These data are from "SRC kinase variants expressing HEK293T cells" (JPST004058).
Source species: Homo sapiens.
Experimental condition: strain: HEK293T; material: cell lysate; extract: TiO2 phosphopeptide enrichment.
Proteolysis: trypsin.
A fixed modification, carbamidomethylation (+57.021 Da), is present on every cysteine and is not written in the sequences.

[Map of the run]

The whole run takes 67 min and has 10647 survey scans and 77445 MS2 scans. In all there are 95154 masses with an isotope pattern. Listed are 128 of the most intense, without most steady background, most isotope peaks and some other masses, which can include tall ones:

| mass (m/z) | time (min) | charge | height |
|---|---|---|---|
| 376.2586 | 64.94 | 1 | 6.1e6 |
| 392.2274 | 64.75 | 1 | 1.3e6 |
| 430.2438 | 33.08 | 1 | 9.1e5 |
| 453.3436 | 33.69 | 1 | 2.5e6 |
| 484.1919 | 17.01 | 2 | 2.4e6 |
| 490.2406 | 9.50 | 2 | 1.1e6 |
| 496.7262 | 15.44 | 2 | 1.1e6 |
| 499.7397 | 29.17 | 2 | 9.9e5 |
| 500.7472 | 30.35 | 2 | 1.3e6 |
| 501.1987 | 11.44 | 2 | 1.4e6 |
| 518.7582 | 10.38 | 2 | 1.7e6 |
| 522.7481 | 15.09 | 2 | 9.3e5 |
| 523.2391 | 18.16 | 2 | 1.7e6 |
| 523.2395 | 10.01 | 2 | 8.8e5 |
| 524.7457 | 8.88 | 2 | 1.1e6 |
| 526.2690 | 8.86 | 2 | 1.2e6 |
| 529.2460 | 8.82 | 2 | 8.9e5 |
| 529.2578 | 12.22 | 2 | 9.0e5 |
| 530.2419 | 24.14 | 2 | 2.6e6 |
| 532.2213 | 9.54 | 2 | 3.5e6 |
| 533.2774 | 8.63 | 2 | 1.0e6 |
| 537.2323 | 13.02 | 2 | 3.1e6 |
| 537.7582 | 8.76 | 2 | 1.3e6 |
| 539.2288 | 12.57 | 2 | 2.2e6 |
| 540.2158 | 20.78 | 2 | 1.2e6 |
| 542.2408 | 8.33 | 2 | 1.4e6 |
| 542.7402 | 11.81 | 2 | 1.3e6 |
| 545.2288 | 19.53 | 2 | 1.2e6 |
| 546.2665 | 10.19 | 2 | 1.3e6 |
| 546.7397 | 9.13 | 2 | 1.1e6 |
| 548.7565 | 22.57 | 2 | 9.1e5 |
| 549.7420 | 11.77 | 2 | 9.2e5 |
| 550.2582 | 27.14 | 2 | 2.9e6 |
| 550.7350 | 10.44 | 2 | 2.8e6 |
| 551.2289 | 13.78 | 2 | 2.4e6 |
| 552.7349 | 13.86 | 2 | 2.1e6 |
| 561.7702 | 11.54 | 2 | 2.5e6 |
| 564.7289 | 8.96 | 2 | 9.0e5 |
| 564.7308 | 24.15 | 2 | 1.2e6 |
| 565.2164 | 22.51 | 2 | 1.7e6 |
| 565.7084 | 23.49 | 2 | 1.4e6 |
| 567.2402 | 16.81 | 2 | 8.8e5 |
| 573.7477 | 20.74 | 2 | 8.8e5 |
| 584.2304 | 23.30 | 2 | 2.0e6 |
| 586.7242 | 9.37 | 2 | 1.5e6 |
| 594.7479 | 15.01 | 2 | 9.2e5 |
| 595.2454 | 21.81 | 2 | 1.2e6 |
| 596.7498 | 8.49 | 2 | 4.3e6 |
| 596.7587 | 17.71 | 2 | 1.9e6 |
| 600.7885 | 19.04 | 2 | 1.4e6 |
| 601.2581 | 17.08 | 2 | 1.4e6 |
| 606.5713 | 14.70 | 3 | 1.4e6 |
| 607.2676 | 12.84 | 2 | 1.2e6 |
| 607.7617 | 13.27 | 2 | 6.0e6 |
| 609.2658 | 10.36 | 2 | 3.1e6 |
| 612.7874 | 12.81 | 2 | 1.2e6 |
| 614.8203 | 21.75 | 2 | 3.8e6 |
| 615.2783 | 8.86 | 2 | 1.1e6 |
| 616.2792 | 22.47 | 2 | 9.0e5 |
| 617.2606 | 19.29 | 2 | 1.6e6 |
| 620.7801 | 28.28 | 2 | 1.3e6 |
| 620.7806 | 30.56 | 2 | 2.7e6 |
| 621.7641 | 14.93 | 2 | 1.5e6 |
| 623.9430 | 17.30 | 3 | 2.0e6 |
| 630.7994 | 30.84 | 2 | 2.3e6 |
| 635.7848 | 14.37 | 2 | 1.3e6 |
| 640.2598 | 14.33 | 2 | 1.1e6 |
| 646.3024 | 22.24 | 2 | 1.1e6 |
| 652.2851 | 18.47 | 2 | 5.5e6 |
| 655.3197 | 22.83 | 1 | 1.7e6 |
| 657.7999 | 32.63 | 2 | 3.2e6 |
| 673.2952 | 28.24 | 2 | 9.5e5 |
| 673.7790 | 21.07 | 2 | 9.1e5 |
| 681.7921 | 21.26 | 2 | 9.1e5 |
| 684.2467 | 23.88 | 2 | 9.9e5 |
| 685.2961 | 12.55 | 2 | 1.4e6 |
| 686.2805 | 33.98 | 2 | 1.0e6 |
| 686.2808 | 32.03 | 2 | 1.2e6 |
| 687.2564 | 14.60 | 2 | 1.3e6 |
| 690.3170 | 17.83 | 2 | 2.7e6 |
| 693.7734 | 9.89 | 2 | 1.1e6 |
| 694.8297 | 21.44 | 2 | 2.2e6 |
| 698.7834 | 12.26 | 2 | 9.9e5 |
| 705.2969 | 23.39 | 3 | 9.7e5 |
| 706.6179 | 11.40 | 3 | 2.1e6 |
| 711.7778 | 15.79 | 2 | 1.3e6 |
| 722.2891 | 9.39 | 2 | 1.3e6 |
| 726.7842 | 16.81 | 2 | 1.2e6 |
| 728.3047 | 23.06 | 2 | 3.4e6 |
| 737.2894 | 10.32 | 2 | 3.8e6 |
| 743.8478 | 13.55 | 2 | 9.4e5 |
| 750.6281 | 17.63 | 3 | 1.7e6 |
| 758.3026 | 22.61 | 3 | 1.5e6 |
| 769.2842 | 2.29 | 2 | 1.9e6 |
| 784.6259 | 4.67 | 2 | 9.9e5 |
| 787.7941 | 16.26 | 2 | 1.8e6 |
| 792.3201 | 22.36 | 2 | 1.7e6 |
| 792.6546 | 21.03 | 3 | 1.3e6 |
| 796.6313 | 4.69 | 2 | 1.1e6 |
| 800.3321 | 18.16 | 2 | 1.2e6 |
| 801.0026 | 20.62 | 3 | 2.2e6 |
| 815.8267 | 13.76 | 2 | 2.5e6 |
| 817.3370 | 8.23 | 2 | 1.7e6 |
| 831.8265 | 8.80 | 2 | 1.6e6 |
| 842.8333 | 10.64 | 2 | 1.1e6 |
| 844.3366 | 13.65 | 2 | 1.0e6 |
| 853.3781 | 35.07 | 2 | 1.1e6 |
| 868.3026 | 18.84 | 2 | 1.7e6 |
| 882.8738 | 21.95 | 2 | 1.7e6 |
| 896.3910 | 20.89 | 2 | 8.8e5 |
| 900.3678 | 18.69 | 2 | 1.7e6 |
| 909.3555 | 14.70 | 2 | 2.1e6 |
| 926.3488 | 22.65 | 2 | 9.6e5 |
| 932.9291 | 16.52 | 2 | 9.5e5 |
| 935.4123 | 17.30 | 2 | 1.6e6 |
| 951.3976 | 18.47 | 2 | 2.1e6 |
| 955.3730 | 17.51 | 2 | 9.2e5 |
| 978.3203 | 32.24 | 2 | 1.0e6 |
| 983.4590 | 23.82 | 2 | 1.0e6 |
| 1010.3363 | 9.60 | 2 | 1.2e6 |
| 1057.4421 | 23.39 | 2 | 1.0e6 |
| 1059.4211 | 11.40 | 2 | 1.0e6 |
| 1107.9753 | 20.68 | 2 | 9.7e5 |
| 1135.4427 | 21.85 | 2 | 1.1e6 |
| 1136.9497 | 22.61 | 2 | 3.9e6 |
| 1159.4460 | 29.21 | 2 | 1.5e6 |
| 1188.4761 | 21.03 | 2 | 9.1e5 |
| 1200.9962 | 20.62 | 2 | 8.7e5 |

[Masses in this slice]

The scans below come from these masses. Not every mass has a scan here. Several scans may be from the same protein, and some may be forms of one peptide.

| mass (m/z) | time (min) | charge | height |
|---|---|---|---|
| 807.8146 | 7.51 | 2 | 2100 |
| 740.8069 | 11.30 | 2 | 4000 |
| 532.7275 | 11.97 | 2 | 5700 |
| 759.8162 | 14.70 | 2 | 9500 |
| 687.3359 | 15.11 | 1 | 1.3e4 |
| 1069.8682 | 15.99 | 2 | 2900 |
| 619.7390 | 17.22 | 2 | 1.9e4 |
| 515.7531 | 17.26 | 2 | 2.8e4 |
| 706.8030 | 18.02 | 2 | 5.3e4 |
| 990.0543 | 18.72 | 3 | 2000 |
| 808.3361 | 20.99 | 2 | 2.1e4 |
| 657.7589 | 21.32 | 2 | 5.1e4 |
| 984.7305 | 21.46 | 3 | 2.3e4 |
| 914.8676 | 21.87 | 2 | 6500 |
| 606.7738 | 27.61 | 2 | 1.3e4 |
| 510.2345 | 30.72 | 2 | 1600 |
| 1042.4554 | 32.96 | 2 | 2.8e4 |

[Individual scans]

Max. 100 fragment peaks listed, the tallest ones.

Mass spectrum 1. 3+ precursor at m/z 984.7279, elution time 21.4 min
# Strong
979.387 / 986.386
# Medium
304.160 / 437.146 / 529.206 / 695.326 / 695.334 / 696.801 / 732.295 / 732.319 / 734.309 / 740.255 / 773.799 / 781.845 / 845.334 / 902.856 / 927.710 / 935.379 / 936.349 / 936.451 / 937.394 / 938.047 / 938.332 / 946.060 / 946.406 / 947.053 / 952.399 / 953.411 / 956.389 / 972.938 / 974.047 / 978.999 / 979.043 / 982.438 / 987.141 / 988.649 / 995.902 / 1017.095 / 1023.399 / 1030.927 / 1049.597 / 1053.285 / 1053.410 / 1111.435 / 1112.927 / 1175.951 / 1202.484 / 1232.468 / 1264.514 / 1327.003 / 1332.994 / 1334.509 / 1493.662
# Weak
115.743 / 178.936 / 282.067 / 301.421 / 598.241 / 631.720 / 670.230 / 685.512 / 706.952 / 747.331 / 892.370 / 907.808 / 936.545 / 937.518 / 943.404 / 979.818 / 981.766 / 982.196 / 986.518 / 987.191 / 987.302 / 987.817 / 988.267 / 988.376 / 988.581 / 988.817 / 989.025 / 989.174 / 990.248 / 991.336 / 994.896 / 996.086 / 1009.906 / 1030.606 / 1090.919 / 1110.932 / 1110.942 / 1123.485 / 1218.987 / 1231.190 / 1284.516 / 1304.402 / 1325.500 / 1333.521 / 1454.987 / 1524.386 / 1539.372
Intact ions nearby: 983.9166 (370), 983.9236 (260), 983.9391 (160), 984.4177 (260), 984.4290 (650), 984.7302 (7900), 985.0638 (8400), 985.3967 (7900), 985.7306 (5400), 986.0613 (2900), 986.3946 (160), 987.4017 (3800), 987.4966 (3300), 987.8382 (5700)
Putative IDs:
  SSLSNNECGSLDKTS[Phospho]PEMSNSNNDER 95%
Peak annotations:
| m/z | ion |
|---|---|
| 304.16 | y2 +ER |
| 734.31 | y6 |
| 935.38 | y8 +SN |
| 598.24 | y10^2 +EM |
| 1030.93 | y18^2 |
| 1110.93 | y19^2 +C |
| 1232.47 | y21^2 +NE |
| 1332.99 | y23^2 +SN |
| 732.32 | b7 |
| 1264.51 | b12 |
| 696.80 | b13^2 +K |
| 1493.66 | b14 +T |
| 747.33 | b14^2 |
| 953.41 | y17-H3PO4^2 |
| 781.85 | b15-H3PO4^2 |
| 979.04 | p-NH3^3 |
| 1111.44 | y19^2 13C |

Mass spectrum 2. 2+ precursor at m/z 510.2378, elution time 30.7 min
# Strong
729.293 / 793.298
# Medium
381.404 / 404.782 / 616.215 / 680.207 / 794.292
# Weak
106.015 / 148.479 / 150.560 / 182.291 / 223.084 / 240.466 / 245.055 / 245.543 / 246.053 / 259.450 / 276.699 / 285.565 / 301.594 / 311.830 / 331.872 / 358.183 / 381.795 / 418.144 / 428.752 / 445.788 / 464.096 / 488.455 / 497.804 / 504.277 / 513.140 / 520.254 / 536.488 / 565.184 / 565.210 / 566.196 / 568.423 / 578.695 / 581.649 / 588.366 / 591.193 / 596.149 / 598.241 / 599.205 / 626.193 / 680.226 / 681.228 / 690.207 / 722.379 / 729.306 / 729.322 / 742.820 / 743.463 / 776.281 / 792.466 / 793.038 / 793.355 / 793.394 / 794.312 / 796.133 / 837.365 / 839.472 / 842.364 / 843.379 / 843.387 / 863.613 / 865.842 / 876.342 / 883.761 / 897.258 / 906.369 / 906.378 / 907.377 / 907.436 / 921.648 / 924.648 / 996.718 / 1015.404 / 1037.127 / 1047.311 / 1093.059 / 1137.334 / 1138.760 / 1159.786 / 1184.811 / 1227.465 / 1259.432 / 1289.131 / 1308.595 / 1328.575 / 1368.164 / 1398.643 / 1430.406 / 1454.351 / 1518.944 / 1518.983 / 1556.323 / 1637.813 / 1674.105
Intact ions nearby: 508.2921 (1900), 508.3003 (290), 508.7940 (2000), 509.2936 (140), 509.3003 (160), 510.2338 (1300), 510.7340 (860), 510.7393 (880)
Putative IDs:
  LLLDM[Oxidation]Y[Phospho]R 95%
  IILDM[Oxidation]Y[Phospho]R 5%
Peak annotations (top candidate):
| m/z | ion |
|---|---|
| 418.14 | y2 +Y[Phospho]R |
| 565.18 | y3 +M[Oxidation] |
| 680.21 | y4 +D |
| 793.30 | y5 +L |
| 906.38 | y6 +L |
| 616.22 | y4-CH4SO |
| 729.29 | y5-CH4SO |
| 776.28 | y5-NH3 |

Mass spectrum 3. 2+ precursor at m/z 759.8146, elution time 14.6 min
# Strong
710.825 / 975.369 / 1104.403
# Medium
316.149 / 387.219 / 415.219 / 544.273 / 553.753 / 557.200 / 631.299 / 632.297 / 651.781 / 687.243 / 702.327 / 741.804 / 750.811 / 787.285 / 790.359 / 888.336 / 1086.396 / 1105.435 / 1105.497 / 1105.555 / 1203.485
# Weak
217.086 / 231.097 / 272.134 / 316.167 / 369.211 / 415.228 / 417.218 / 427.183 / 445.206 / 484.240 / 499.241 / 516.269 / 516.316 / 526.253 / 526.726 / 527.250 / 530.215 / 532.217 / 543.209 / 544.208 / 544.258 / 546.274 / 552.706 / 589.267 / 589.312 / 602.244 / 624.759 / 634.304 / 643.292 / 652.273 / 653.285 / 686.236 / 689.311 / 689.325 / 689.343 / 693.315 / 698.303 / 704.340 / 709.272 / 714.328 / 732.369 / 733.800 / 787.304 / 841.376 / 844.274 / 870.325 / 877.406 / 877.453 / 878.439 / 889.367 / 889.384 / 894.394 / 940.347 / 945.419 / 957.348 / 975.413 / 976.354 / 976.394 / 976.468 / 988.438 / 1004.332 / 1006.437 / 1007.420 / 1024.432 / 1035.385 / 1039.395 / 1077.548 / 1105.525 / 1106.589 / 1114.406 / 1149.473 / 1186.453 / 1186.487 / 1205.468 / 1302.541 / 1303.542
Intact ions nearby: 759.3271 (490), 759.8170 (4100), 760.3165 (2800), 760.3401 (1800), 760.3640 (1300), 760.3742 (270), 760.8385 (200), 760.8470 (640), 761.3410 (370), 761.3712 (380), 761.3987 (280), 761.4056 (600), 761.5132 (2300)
Putative IDs:
  SEVVESTTES[Phospho]QDK 99%
Peak annotations:
| m/z | ion |
|---|---|
| 557.20 | y4 |
| 686.24 | y5 +E |
| 787.29 | y6 +T |
| 888.34 | y7 +T |
| 975.37 | y8 +S |
| 1104.40 | y9 +E |
| 552.71 | y9^2 |
| 1203.49 | y10 +V |
| 602.24 | y10^2 |
| 1302.54 | y11 +V |
| 651.78 | y11^2 |
| 217.09 | b2 +SE |
| 316.15 | b3 +V |
| 415.22 | b4 +V |
| 544.26 | b5 +E |
| 631.30 | b6 +S |
| 689.31 | y6-H3PO4 |
| 790.36 | y7-H3PO4 |
| 870.33 | y7-H2O |
| 877.41 | y8-H3PO4 |
| 957.35 | y8-H2O |
| 1006.44 | y9-H3PO4 |
| 1086.40 | y9-H2O |
| 1105.50 | y10-H3PO4 |
| 1186.45 | y10-NH3 |
| 526.25 | b5-H2O |
| 714.33 | b7-H2O |
| 516.27 | a5 |
| 710.83 | p-H3PO4^2 |
| 750.81 | p-H2O^2 |
| 231.10 | int TE |
| 1303.54 | y11 13C |

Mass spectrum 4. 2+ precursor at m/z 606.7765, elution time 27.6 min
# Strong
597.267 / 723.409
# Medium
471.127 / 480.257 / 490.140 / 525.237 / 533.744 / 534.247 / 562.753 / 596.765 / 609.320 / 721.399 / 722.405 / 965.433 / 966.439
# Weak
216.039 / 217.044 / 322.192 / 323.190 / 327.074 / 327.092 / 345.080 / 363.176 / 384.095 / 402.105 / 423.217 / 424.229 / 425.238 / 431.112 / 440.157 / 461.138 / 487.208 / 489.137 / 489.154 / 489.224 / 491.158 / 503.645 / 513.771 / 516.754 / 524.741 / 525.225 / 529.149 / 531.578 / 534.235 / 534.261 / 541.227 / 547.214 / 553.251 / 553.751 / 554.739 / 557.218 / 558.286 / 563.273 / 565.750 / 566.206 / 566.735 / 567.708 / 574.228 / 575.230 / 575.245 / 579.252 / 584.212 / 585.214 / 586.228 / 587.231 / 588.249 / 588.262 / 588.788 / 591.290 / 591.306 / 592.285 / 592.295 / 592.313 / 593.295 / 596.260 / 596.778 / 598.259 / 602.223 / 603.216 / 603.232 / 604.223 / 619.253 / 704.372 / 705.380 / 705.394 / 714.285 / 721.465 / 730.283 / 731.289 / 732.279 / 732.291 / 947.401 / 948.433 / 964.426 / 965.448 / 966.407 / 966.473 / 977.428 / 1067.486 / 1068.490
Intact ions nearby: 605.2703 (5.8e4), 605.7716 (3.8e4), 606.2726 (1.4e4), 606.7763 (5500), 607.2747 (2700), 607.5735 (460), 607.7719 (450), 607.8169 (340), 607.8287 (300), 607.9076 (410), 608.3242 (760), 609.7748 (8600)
Putative IDs: no peptide assigned

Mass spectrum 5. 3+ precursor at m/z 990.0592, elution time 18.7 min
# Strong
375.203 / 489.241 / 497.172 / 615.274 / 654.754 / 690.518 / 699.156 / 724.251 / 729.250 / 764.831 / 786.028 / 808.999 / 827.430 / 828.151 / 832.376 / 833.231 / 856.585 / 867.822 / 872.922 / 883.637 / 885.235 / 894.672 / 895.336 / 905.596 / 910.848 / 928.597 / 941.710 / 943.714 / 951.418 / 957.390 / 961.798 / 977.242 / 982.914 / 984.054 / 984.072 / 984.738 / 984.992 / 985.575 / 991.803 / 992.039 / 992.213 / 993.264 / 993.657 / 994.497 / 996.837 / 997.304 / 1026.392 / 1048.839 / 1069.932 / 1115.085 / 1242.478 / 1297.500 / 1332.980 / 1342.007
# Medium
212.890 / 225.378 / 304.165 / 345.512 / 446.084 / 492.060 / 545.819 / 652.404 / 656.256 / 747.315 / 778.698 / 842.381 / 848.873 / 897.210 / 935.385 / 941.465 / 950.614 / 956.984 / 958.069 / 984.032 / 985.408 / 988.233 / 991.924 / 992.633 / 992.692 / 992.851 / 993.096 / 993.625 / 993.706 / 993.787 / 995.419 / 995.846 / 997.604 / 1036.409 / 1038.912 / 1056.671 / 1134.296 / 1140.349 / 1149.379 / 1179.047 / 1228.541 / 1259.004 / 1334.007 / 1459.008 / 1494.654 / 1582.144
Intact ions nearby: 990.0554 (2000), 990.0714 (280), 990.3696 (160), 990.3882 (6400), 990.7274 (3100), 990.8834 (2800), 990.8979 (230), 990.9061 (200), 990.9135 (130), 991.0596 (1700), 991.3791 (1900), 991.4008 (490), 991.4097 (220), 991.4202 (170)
Compared with scan 1, the neutral mass is about 15.99 Da heavier. Shared peaks include scan 1's y2 and y8. Shifted by that mass, divided by the ion's charge: that scan's y18^2 to 1038.91.
Putative IDs:
  SSLSNNECGSLDKTS[Phospho]PEM[Oxidation]SNSNNDER 65%
  SSLSNNECGSLDKT[Phospho]SPEM[Oxidation]SNSNNDER 15%
Peak annotations (top candidate):
| m/z | ion |
|---|---|
| 304.17 | y2 +ER |
| 935.39 | y8 |
| 654.75 | y11^2 +PEM[Oxidation] |
| 1038.91 | y18^2 |
| 1297.50 | y22^2 |
| 1036.41 | b10 |
| 1332.98 | b24^2 |
| 729.25 | y12-H2O^2 |
| 1069.93 | y19-H3PO4^2 |
| 957.39 | p-H3PO4^3 |
| 984.05 | p-H2O^3 |

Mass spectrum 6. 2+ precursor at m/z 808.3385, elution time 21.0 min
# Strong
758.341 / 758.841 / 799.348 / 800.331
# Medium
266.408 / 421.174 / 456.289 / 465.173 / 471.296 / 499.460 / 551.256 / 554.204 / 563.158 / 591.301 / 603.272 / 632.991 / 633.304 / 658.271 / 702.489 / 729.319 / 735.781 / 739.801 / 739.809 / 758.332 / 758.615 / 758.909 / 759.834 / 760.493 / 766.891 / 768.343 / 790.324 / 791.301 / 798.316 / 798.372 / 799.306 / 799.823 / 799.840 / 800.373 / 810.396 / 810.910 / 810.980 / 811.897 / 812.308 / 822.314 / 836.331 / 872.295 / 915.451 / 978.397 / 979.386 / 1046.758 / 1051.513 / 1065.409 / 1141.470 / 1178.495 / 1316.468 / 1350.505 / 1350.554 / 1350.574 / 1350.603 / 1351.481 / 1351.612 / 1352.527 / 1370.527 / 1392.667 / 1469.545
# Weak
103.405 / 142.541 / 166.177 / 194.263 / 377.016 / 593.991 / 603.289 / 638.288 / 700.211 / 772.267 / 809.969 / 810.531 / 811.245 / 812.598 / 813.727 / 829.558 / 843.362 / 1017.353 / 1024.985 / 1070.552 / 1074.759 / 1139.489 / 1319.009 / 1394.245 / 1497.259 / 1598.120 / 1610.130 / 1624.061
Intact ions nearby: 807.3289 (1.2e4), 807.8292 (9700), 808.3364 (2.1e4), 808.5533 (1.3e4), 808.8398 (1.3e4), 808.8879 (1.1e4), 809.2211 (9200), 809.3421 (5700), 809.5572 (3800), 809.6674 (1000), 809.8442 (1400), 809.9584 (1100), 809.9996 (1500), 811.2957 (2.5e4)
Putative IDs:
  HQGDLSSGY[Phospho]LDDTK 90%
Peak annotations:
| m/z | ion |
|---|---|
| 591.30 | y5 |
| 978.40 | y8 +SGY[Phospho] |
| 1065.41 | y9 +S |
| 1178.50 | y10 +L |
| 1350.55 | y12 +GD |
| 739.81 | y13^2 +Q |
| 551.26 | b5 |
| 638.29 | b6 +S |
| 1469.55 | b13 |
| 1350.51 | b12-H2O |
| 1351.48 | b12-NH3 |
| 799.82 | p-NH3^2 |

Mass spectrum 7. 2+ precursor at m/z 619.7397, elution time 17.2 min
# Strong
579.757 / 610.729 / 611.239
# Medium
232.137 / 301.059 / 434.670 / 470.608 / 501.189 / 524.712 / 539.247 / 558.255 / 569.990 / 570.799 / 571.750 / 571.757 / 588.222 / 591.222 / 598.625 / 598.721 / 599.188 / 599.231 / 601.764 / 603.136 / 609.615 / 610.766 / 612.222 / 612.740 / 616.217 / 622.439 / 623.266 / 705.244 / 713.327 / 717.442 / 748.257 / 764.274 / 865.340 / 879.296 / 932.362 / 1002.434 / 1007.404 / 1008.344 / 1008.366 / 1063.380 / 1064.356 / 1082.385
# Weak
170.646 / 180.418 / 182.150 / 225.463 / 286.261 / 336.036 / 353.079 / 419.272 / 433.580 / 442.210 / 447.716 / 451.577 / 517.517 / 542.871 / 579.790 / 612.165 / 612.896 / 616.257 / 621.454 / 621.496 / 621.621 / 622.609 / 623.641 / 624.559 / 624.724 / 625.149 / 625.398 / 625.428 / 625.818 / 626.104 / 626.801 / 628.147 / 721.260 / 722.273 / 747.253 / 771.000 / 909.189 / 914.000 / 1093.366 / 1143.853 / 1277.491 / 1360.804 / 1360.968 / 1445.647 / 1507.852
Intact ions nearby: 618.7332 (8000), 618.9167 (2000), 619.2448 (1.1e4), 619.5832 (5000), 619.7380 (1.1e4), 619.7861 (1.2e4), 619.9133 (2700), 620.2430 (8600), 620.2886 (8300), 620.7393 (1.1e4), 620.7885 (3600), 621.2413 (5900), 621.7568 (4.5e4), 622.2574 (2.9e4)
Putative IDs:
  RTY[Phospho]DMMEGR 99%
Peak annotations:
| m/z | ion |
|---|---|
| 232.14 | y2 +GR |
| 623.27 | y5 +MME |
| 1082.39 | y8 +TY[Phospho]D |
| 501.19 | b3 +RTY[Phospho] |
| 616.22 | b4 +D |
| 747.25 | b5 +M |
| 1064.36 | b8 +MEG |
| 721.26 | y6-NH3 |
| 599.19 | b4-NH3 |
| 588.22 | a4 |
| 610.73 | p-H2O^2 |

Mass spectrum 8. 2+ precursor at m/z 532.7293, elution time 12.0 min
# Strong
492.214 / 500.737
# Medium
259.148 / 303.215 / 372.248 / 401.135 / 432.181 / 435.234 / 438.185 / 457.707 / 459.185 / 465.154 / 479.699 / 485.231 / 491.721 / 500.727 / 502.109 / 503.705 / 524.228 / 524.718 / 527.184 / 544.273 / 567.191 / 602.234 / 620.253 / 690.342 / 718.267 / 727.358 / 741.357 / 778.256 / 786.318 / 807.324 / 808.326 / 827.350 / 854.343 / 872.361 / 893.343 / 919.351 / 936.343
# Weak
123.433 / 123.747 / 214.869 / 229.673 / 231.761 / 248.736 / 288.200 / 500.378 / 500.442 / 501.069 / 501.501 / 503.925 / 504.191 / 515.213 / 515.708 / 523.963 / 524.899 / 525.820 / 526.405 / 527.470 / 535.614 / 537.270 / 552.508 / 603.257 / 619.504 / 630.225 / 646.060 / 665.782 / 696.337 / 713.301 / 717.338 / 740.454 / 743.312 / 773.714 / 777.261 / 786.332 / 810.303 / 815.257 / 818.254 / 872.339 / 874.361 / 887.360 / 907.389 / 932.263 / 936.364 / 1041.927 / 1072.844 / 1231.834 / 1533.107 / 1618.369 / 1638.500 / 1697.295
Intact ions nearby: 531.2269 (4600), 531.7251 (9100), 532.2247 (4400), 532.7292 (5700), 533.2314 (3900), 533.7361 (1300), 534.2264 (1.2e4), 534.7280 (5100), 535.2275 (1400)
Putative IDs:
  KEY[Phospho]EM[Oxidation]LR 90%
Peak annotations:
| m/z | ion |
|---|---|
| 288.20 | y2 +LR |
| 435.23 | y3 +M[Oxidation] |
| 807.32 | y5 +Y[Phospho]E |
| 936.34 | y6 +E |
| 630.23 | b4 |
| 777.26 | b5 +M[Oxidation] |
| 743.31 | y5-CH4SO |
| 872.36 | y6-CH4SO |
| 872.34 | b6-H2O |
| 500.73 | p-CH4SO^2 |

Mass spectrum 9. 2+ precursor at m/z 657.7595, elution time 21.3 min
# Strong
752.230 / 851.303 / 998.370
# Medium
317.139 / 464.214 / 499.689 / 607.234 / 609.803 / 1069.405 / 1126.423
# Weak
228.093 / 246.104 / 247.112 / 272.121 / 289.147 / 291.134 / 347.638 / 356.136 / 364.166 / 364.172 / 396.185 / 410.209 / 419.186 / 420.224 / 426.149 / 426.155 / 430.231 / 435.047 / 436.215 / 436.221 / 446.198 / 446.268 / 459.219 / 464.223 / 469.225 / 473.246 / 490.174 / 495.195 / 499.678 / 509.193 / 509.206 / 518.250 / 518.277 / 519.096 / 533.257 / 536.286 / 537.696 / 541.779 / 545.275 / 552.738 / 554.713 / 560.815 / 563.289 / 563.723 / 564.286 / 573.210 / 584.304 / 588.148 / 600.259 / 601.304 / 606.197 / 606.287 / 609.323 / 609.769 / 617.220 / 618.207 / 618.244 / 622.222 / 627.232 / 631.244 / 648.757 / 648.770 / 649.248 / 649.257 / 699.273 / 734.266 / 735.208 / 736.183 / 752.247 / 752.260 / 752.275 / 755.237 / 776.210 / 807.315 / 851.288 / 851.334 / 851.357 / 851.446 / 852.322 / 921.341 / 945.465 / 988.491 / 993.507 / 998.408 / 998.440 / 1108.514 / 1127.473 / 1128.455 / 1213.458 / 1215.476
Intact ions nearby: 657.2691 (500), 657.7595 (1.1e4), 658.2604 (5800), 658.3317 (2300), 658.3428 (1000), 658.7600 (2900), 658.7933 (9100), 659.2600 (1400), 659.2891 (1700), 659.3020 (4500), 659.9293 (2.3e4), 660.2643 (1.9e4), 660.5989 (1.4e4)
Putative IDs:
  TSGAFVY[Phospho]DCSK 99%
Peak annotations:
| m/z | ion |
|---|---|
| 509.21 | y4 |
| 752.23 | y5 +Y[Phospho] |
| 851.30 | y6 +V |
| 426.16 | y6^2 |
| 998.37 | y7 +F |
| 499.69 | y7^2 |
| 1069.41 | y8 +A |
| 1126.42 | y9 +G |
| 563.72 | y9^2 |
| 1213.46 | y10 +S |
| 607.23 | y10^2 |
| 464.21 | b5 |
| 563.29 | b6 +V |
| 921.34 | b8 +Y[Phospho]D |
| 735.21 | y5-NH3 |
| 554.71 | y9-H2O^2 |
| 446.20 | b5-H2O |
| 545.28 | b6-H2O |
| 436.22 | a5 |
| 648.76 | p-H2O^2 |
| 649.25 | p-NH3^2 |
| 490.17 | int FVY[Phospho] |
| 519.10 | int Y[Phospho]DC |
| 649.26 | p-H2O^2 13C |

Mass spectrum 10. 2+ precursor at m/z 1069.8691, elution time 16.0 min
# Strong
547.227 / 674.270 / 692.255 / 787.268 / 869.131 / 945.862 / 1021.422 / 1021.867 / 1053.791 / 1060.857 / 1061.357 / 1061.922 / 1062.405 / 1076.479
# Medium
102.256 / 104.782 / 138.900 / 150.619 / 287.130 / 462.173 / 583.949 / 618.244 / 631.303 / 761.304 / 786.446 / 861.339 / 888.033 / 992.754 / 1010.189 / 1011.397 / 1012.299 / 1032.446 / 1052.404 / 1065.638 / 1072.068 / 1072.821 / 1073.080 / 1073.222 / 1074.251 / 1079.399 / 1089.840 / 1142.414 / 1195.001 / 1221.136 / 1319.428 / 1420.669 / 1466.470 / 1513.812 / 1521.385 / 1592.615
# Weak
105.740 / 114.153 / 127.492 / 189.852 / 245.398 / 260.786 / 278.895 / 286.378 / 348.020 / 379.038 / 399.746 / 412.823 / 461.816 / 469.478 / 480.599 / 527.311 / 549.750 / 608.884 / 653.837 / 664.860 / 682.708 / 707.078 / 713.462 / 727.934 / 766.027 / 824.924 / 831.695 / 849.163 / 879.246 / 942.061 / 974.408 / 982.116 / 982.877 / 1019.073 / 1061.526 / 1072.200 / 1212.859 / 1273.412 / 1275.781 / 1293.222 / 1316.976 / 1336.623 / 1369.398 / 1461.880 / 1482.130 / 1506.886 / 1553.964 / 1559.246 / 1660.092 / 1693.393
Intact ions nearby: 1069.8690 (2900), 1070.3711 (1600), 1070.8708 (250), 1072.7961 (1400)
Putative IDs:
  WCNSGSQEEGY[Phospho]SQY[Phospho]QR 85%
Peak annotations:
| m/z | ion |
|---|---|
| 674.27 | y4 |
| 761.30 | y5 +S |
| 1061.36 | y7 +GY[Phospho] |
| 692.26 | b6 |
| 787.27 | y12-H2O^2 |

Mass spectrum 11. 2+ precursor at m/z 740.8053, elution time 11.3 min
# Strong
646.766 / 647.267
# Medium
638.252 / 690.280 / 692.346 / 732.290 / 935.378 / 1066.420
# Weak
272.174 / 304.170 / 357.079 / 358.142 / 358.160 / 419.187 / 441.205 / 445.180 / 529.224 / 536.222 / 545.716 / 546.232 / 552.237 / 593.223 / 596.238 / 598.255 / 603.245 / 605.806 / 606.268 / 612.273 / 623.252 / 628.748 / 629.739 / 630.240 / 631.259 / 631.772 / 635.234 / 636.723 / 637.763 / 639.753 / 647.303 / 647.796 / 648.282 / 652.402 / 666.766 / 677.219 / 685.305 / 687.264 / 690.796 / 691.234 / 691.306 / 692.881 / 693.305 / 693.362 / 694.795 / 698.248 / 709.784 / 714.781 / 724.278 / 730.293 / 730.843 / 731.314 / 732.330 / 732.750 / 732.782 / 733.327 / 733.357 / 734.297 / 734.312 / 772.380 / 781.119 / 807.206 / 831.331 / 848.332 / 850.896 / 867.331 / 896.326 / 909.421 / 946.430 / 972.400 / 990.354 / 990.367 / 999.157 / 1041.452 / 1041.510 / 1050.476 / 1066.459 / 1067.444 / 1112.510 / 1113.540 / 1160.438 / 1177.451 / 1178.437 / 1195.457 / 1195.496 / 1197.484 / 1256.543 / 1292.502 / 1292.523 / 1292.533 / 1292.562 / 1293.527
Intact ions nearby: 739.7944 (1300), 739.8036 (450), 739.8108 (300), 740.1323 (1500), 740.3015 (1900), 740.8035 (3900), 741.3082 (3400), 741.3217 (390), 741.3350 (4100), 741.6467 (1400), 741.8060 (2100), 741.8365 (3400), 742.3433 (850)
Putative IDs:
  TSPEMSNSNNDER 99%
Peak annotations:
| m/z | ion |
|---|---|
| 419.19 | y3 +DER |
| 647.27 | y5 +NN |
| 734.31 | y6 +S |
| 935.38 | y8 +SN |
| 1066.42 | y9 +M |
| 1195.46 | y10 +E |
| 1292.52 | y11 +P |
| 646.77 | y11^2 |
| 690.28 | y12^2 +S |
| 546.23 | b5 |
| 1177.45 | b11 |
| 630.24 | y5-NH3 |
| 831.33 | y7-NH3 |
| 1178.44 | y10-NH3 |
| 637.76 | y11-H2O^2 |
| 638.25 | y11-NH3^2 |
| 1160.44 | b11-NH3 |
| 732.29 | p-NH3^2 |
| 358.14 | int PEM |
| 445.18 | int SPEM |

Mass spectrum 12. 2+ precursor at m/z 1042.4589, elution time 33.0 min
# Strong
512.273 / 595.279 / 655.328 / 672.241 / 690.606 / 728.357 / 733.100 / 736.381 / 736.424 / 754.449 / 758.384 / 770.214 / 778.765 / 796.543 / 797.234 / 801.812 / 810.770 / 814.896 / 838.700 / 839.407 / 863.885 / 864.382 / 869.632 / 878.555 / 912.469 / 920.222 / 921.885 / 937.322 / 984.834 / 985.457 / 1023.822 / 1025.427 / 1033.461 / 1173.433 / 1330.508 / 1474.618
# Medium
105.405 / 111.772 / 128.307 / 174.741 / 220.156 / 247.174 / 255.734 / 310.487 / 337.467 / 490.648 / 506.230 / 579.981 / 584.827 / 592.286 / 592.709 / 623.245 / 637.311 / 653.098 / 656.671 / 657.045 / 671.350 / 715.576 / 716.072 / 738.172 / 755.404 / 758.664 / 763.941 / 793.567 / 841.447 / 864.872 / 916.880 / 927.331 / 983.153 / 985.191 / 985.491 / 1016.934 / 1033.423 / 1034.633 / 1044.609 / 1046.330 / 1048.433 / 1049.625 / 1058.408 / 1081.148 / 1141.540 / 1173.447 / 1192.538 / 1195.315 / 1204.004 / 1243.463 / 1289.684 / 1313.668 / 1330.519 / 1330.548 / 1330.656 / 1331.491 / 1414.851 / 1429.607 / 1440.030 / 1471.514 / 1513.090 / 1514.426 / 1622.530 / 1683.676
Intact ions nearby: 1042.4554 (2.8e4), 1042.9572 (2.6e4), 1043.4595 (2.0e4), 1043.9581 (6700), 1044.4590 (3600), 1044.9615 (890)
Putative IDs:
  ELDPSLVSANDS[Phospho]PSGMQTR 65%
  ELDPSLVSANDSPS[Phospho]GMQTR 20%
Peak annotations (top candidate):
| m/z | ion |
|---|---|
| 592.29 | y5 |
| 1058.41 | y9 |
| 1243.46 | y11 +AN |
| 1330.51 | y12 +S |
| 863.89 | y16^2 |
| 655.33 | b6 |
| 912.47 | b9 +VSA |
| 1141.54 | b11 +ND |
| 814.90 | y16-H3PO4^2 |
| 637.31 | b6-H2O |
| 736.38 | b7-H2O |
| 1474.62 | b14-H2O |
| 1033.46 | p-H2O^2 |
| 864.38 | y16^2 13C |

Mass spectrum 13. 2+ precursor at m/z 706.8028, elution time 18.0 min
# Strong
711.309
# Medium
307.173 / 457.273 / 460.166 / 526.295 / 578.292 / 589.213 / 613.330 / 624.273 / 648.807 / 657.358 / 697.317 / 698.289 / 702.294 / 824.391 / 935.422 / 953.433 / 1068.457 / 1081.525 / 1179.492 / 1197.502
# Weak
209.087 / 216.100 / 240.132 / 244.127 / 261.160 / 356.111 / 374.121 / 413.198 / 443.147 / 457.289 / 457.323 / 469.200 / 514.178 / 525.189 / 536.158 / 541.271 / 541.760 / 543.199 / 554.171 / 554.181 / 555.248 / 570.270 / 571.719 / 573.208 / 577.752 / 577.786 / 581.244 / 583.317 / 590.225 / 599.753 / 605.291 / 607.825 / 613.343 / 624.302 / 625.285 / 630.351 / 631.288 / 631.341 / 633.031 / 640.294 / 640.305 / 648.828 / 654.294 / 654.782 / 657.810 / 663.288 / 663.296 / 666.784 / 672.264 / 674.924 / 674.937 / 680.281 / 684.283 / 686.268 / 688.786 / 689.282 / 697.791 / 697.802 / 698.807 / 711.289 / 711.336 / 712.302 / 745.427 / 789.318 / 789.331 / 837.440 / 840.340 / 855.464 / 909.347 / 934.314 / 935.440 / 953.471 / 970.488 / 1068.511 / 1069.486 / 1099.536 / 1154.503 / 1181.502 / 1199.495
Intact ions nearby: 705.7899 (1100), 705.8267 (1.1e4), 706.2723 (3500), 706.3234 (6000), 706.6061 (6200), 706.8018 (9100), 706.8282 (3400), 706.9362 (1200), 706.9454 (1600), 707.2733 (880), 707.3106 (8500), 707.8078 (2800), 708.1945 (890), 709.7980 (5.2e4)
Putative IDs:
  SQEDEISS[Phospho]PVNK 99%
Peak annotations:
| m/z | ion |
|---|---|
| 261.16 | y2 +NK |
| 457.27 | y4 +PV |
| 624.27 | y5 +S[Phospho] |
| 711.31 | y6 +S |
| 824.39 | y7 +I |
| 953.43 | y8 +E |
| 1068.46 | y9 +D |
| 1197.50 | y10 +E |
| 663.29 | y11^2 +Q |
| 216.10 | b2 +SQ |
| 460.17 | b4 +ED |
| 589.21 | b5 +E |
| 702.29 | b6 +I |
| 789.33 | b7 +S |
| 244.13 | y2-NH3 |
| 526.30 | y5-H3PO4 |
| 613.33 | y6-H3PO4 |
| 307.17 | y6-H3PO4^2 |
| 855.46 | y8-H3PO4 |
| 935.42 | y8-H2O |
| 970.49 | y9-H3PO4 |
| 1099.54 | y10-H3PO4 |
| 1179.49 | y10-H2O |
| 654.78 | y11-NH3^2 |
| 443.15 | b4-NH3 |
| 684.28 | b6-H2O |
| 657.81 | p-H3PO4^2 |
| 697.79 | p-H2O^2 |
| 698.29 | p-NH3^2 |
| 356.11 | int EDE-H2O |
| 374.12 | int EDE |

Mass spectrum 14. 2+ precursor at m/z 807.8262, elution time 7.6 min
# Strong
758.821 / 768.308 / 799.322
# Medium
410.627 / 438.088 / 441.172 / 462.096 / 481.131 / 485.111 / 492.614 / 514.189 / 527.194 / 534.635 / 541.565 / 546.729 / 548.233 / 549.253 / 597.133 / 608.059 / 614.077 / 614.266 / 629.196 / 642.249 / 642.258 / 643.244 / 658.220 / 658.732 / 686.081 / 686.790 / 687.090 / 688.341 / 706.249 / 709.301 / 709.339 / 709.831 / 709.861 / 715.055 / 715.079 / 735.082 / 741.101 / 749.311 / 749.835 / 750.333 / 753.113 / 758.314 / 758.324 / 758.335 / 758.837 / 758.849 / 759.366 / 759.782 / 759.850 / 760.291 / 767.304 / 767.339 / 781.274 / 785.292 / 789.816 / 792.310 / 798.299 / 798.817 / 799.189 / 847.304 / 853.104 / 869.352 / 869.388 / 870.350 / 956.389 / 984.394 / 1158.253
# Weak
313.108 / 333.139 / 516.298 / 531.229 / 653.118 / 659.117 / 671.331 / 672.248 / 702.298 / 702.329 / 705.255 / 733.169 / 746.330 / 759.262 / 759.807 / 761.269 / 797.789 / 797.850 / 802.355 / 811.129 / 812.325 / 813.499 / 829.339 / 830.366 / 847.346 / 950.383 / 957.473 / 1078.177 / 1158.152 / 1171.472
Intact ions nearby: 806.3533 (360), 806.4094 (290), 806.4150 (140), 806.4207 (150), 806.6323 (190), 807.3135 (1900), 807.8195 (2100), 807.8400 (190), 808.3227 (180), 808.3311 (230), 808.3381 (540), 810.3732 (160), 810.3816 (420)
Putative IDs:
  QNSNSQSTPGSS[Phospho]GQR 70%
  QNSNSQSTPGS[Phospho]SGQR 15%
Peak annotations (top candidate):
| m/z | ion |
|---|---|
| 527.19 | y4 |
| 768.31 | y7 +PGS |
| 869.35 | y8 +T |
| 956.39 | y9 +S |
| 1171.47 | y11 +SQ |
| 686.79 | y13^2 +SN |
| 847.35 | b8 |
| 514.19 | b5-NH3 |
| 642.25 | b6-NH3 |
| 829.34 | b8-H2O |
| 984.39 | b10-NH3 |
| 758.84 | p-H3PO4^2 |
| 798.82 | p-H2O^2 |
| 799.32 | p-NH3^2 |

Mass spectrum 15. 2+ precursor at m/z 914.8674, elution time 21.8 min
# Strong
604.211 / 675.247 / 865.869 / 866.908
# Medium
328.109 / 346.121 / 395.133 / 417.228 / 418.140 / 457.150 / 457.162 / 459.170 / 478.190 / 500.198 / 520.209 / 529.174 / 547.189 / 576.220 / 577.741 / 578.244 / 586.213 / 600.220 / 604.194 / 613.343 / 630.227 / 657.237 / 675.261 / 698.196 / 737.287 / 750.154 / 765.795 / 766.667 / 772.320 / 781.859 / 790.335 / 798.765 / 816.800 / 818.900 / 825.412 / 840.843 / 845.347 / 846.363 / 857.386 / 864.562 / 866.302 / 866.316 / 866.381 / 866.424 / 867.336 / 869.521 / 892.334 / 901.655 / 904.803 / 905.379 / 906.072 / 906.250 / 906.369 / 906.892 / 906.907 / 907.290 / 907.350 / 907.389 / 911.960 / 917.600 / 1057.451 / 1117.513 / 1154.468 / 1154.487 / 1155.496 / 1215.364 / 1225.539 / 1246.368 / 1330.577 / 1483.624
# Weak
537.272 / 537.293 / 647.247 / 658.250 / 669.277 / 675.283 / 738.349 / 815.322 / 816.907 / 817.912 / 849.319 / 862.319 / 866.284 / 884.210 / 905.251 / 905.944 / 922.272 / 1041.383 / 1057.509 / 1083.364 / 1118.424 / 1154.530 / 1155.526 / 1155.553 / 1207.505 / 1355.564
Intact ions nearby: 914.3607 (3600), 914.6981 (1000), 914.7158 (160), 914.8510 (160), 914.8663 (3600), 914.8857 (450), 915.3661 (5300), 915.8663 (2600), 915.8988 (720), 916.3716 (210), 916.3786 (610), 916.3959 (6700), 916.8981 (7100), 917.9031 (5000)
Putative IDs:
  SEEEEAPPDGAVAEY[Phospho]R 90%
Peak annotations:
| m/z | ion |
|---|---|
| 547.19 | y3 +EY[Phospho]R |
| 845.35 | y7 |
| 1057.45 | y9 +PD |
| 1154.49 | y10 +P |
| 577.74 | y10^2 |
| 1225.54 | y11 +A |
| 1483.62 | y13 +EE |
| 346.12 | b3 +SEE |
| 604.21 | b5 +EE |
| 675.25 | b6 +A |
| 1041.38 | b10 |
| 529.17 | y3-H2O |
| 600.22 | y4-H2O |
| 520.21 | y9-H2O^2 |
| 1207.51 | y11-H2O |
| 669.28 | y12-NH3^2 |
| 328.11 | b3-H2O |
| 457.16 | b4-H2O |
| 657.24 | b6-H2O |
| 647.25 | a6 |
| 865.87 | p-H3PO4^2 |
| 906.37 | p-NH3^2 |
| 459.17 | int EEEA |
| 578.24 | y10^2 13C |
| 1155.50 | y10 13C |

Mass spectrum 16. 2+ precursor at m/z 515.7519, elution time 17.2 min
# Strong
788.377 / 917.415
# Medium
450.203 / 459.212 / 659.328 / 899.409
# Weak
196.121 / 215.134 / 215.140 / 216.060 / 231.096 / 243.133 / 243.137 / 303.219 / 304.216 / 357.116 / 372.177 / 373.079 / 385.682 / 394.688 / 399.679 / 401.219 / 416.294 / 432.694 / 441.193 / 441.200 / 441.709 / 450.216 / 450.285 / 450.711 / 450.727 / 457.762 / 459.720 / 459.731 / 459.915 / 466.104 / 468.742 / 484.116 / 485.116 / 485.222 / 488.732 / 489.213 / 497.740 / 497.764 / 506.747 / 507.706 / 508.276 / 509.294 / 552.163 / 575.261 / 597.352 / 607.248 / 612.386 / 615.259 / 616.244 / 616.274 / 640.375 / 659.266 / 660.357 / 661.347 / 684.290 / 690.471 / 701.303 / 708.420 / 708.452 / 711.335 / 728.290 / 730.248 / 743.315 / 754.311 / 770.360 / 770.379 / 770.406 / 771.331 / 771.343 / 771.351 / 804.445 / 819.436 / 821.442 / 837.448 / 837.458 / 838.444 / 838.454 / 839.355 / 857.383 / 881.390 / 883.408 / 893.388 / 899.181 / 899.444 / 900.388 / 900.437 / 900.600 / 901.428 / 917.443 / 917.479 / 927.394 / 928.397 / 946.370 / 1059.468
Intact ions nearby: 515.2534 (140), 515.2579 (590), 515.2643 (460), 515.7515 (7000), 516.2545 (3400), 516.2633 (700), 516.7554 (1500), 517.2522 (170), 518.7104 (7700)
Putative IDs:
  IEEY[Phospho]LKR 99%
Peak annotations:
| m/z | ion |
|---|---|
| 303.22 | y2 +KR |
| 416.29 | y3 +L |
| 659.33 | y4 +Y[Phospho] |
| 788.38 | y5 +E |
| 394.69 | y5^2 |
| 917.42 | y6 +E |
| 459.21 | y6^2 |
| 243.13 | b2 +IE |
| 372.18 | b3 +E |
| 728.29 | b5 +Y[Phospho]L |
| 770.36 | y5-H2O |
| 771.34 | y5-NH3 |
| 385.68 | y5-H2O^2 |
| 899.41 | y6-H2O |
| 900.39 | y6-NH3 |
| 450.20 | y6-H2O^2 |
| 839.36 | b6-NH3 |
| 215.14 | a2 |
| 506.75 | p-H2O^2 |
| 373.08 | int EY[Phospho] |

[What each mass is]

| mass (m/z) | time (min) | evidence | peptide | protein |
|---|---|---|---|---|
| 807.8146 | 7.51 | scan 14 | QNSNSQSTPGSS[Phospho]GQR (site uncertain) | POM121 (or a close relative) |
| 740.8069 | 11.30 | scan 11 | TSPEMSNSNNDER | RIF1 |
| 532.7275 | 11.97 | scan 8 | KEY[Phospho]EM[Oxidation]LR | RNF20 (or a close relative) |
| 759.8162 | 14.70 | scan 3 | SEVVESTTES[Phospho]QDK | RIF1 |
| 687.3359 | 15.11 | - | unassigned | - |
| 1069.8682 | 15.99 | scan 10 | WCNSGSQEEGY[Phospho]SQY[Phospho]QR | THOC7 |
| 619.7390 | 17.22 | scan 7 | RTY[Phospho]DMMEGR | NCOR2 |
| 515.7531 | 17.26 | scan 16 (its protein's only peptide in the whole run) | IEEY[Phospho]LKR | GTF2E2 (rests on one peptide) |
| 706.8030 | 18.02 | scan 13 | SQEDEISS[Phospho]PVNK | RIF1 |
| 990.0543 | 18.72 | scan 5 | SSLSNNECGSLDKTS[Phospho]PEM[Oxidation]SNSNNDER (uncertain) | RIF1, if the peptide is right |
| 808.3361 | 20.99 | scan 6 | HQGDLSSGY[Phospho]LDDTK | TRAFD1 |
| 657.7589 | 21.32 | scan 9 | TSGAFVY[Phospho]DCSK | FOXC1 |
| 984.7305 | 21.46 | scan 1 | SSLSNNECGSLDKTS[Phospho]PEMSNSNNDER | RIF1 |
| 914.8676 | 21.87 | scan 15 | SEEEEAPPDGAVAEY[Phospho]R | CWC27 |
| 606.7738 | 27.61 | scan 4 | unassigned | - |
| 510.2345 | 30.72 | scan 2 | LLLDM[Oxidation]Y[Phospho]R | RNF20 (or a close relative) |
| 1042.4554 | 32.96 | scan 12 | ELDPSLVSANDS[Phospho]PSGMQTR (site uncertain) | RIF1 |

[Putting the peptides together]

- Scans 1, 3, 11, 12 and 13: 5 peptides of Telomere-associated protein RIF1 (RIF1, Q5UIP0). These scans cover residues 1148-1173, 1422-1434, 2150-2168 and 2189-2200 of its 2472 residues. Scan 5 may belong here too.
- Scans 2 and 8: 2 peptides of E3 ubiquitin-protein ligase BRE1A (RNF20, Q5VTR2). These scans cover residues 450-456 and 645-651 of its 975 residues. Each could also come from a close relative.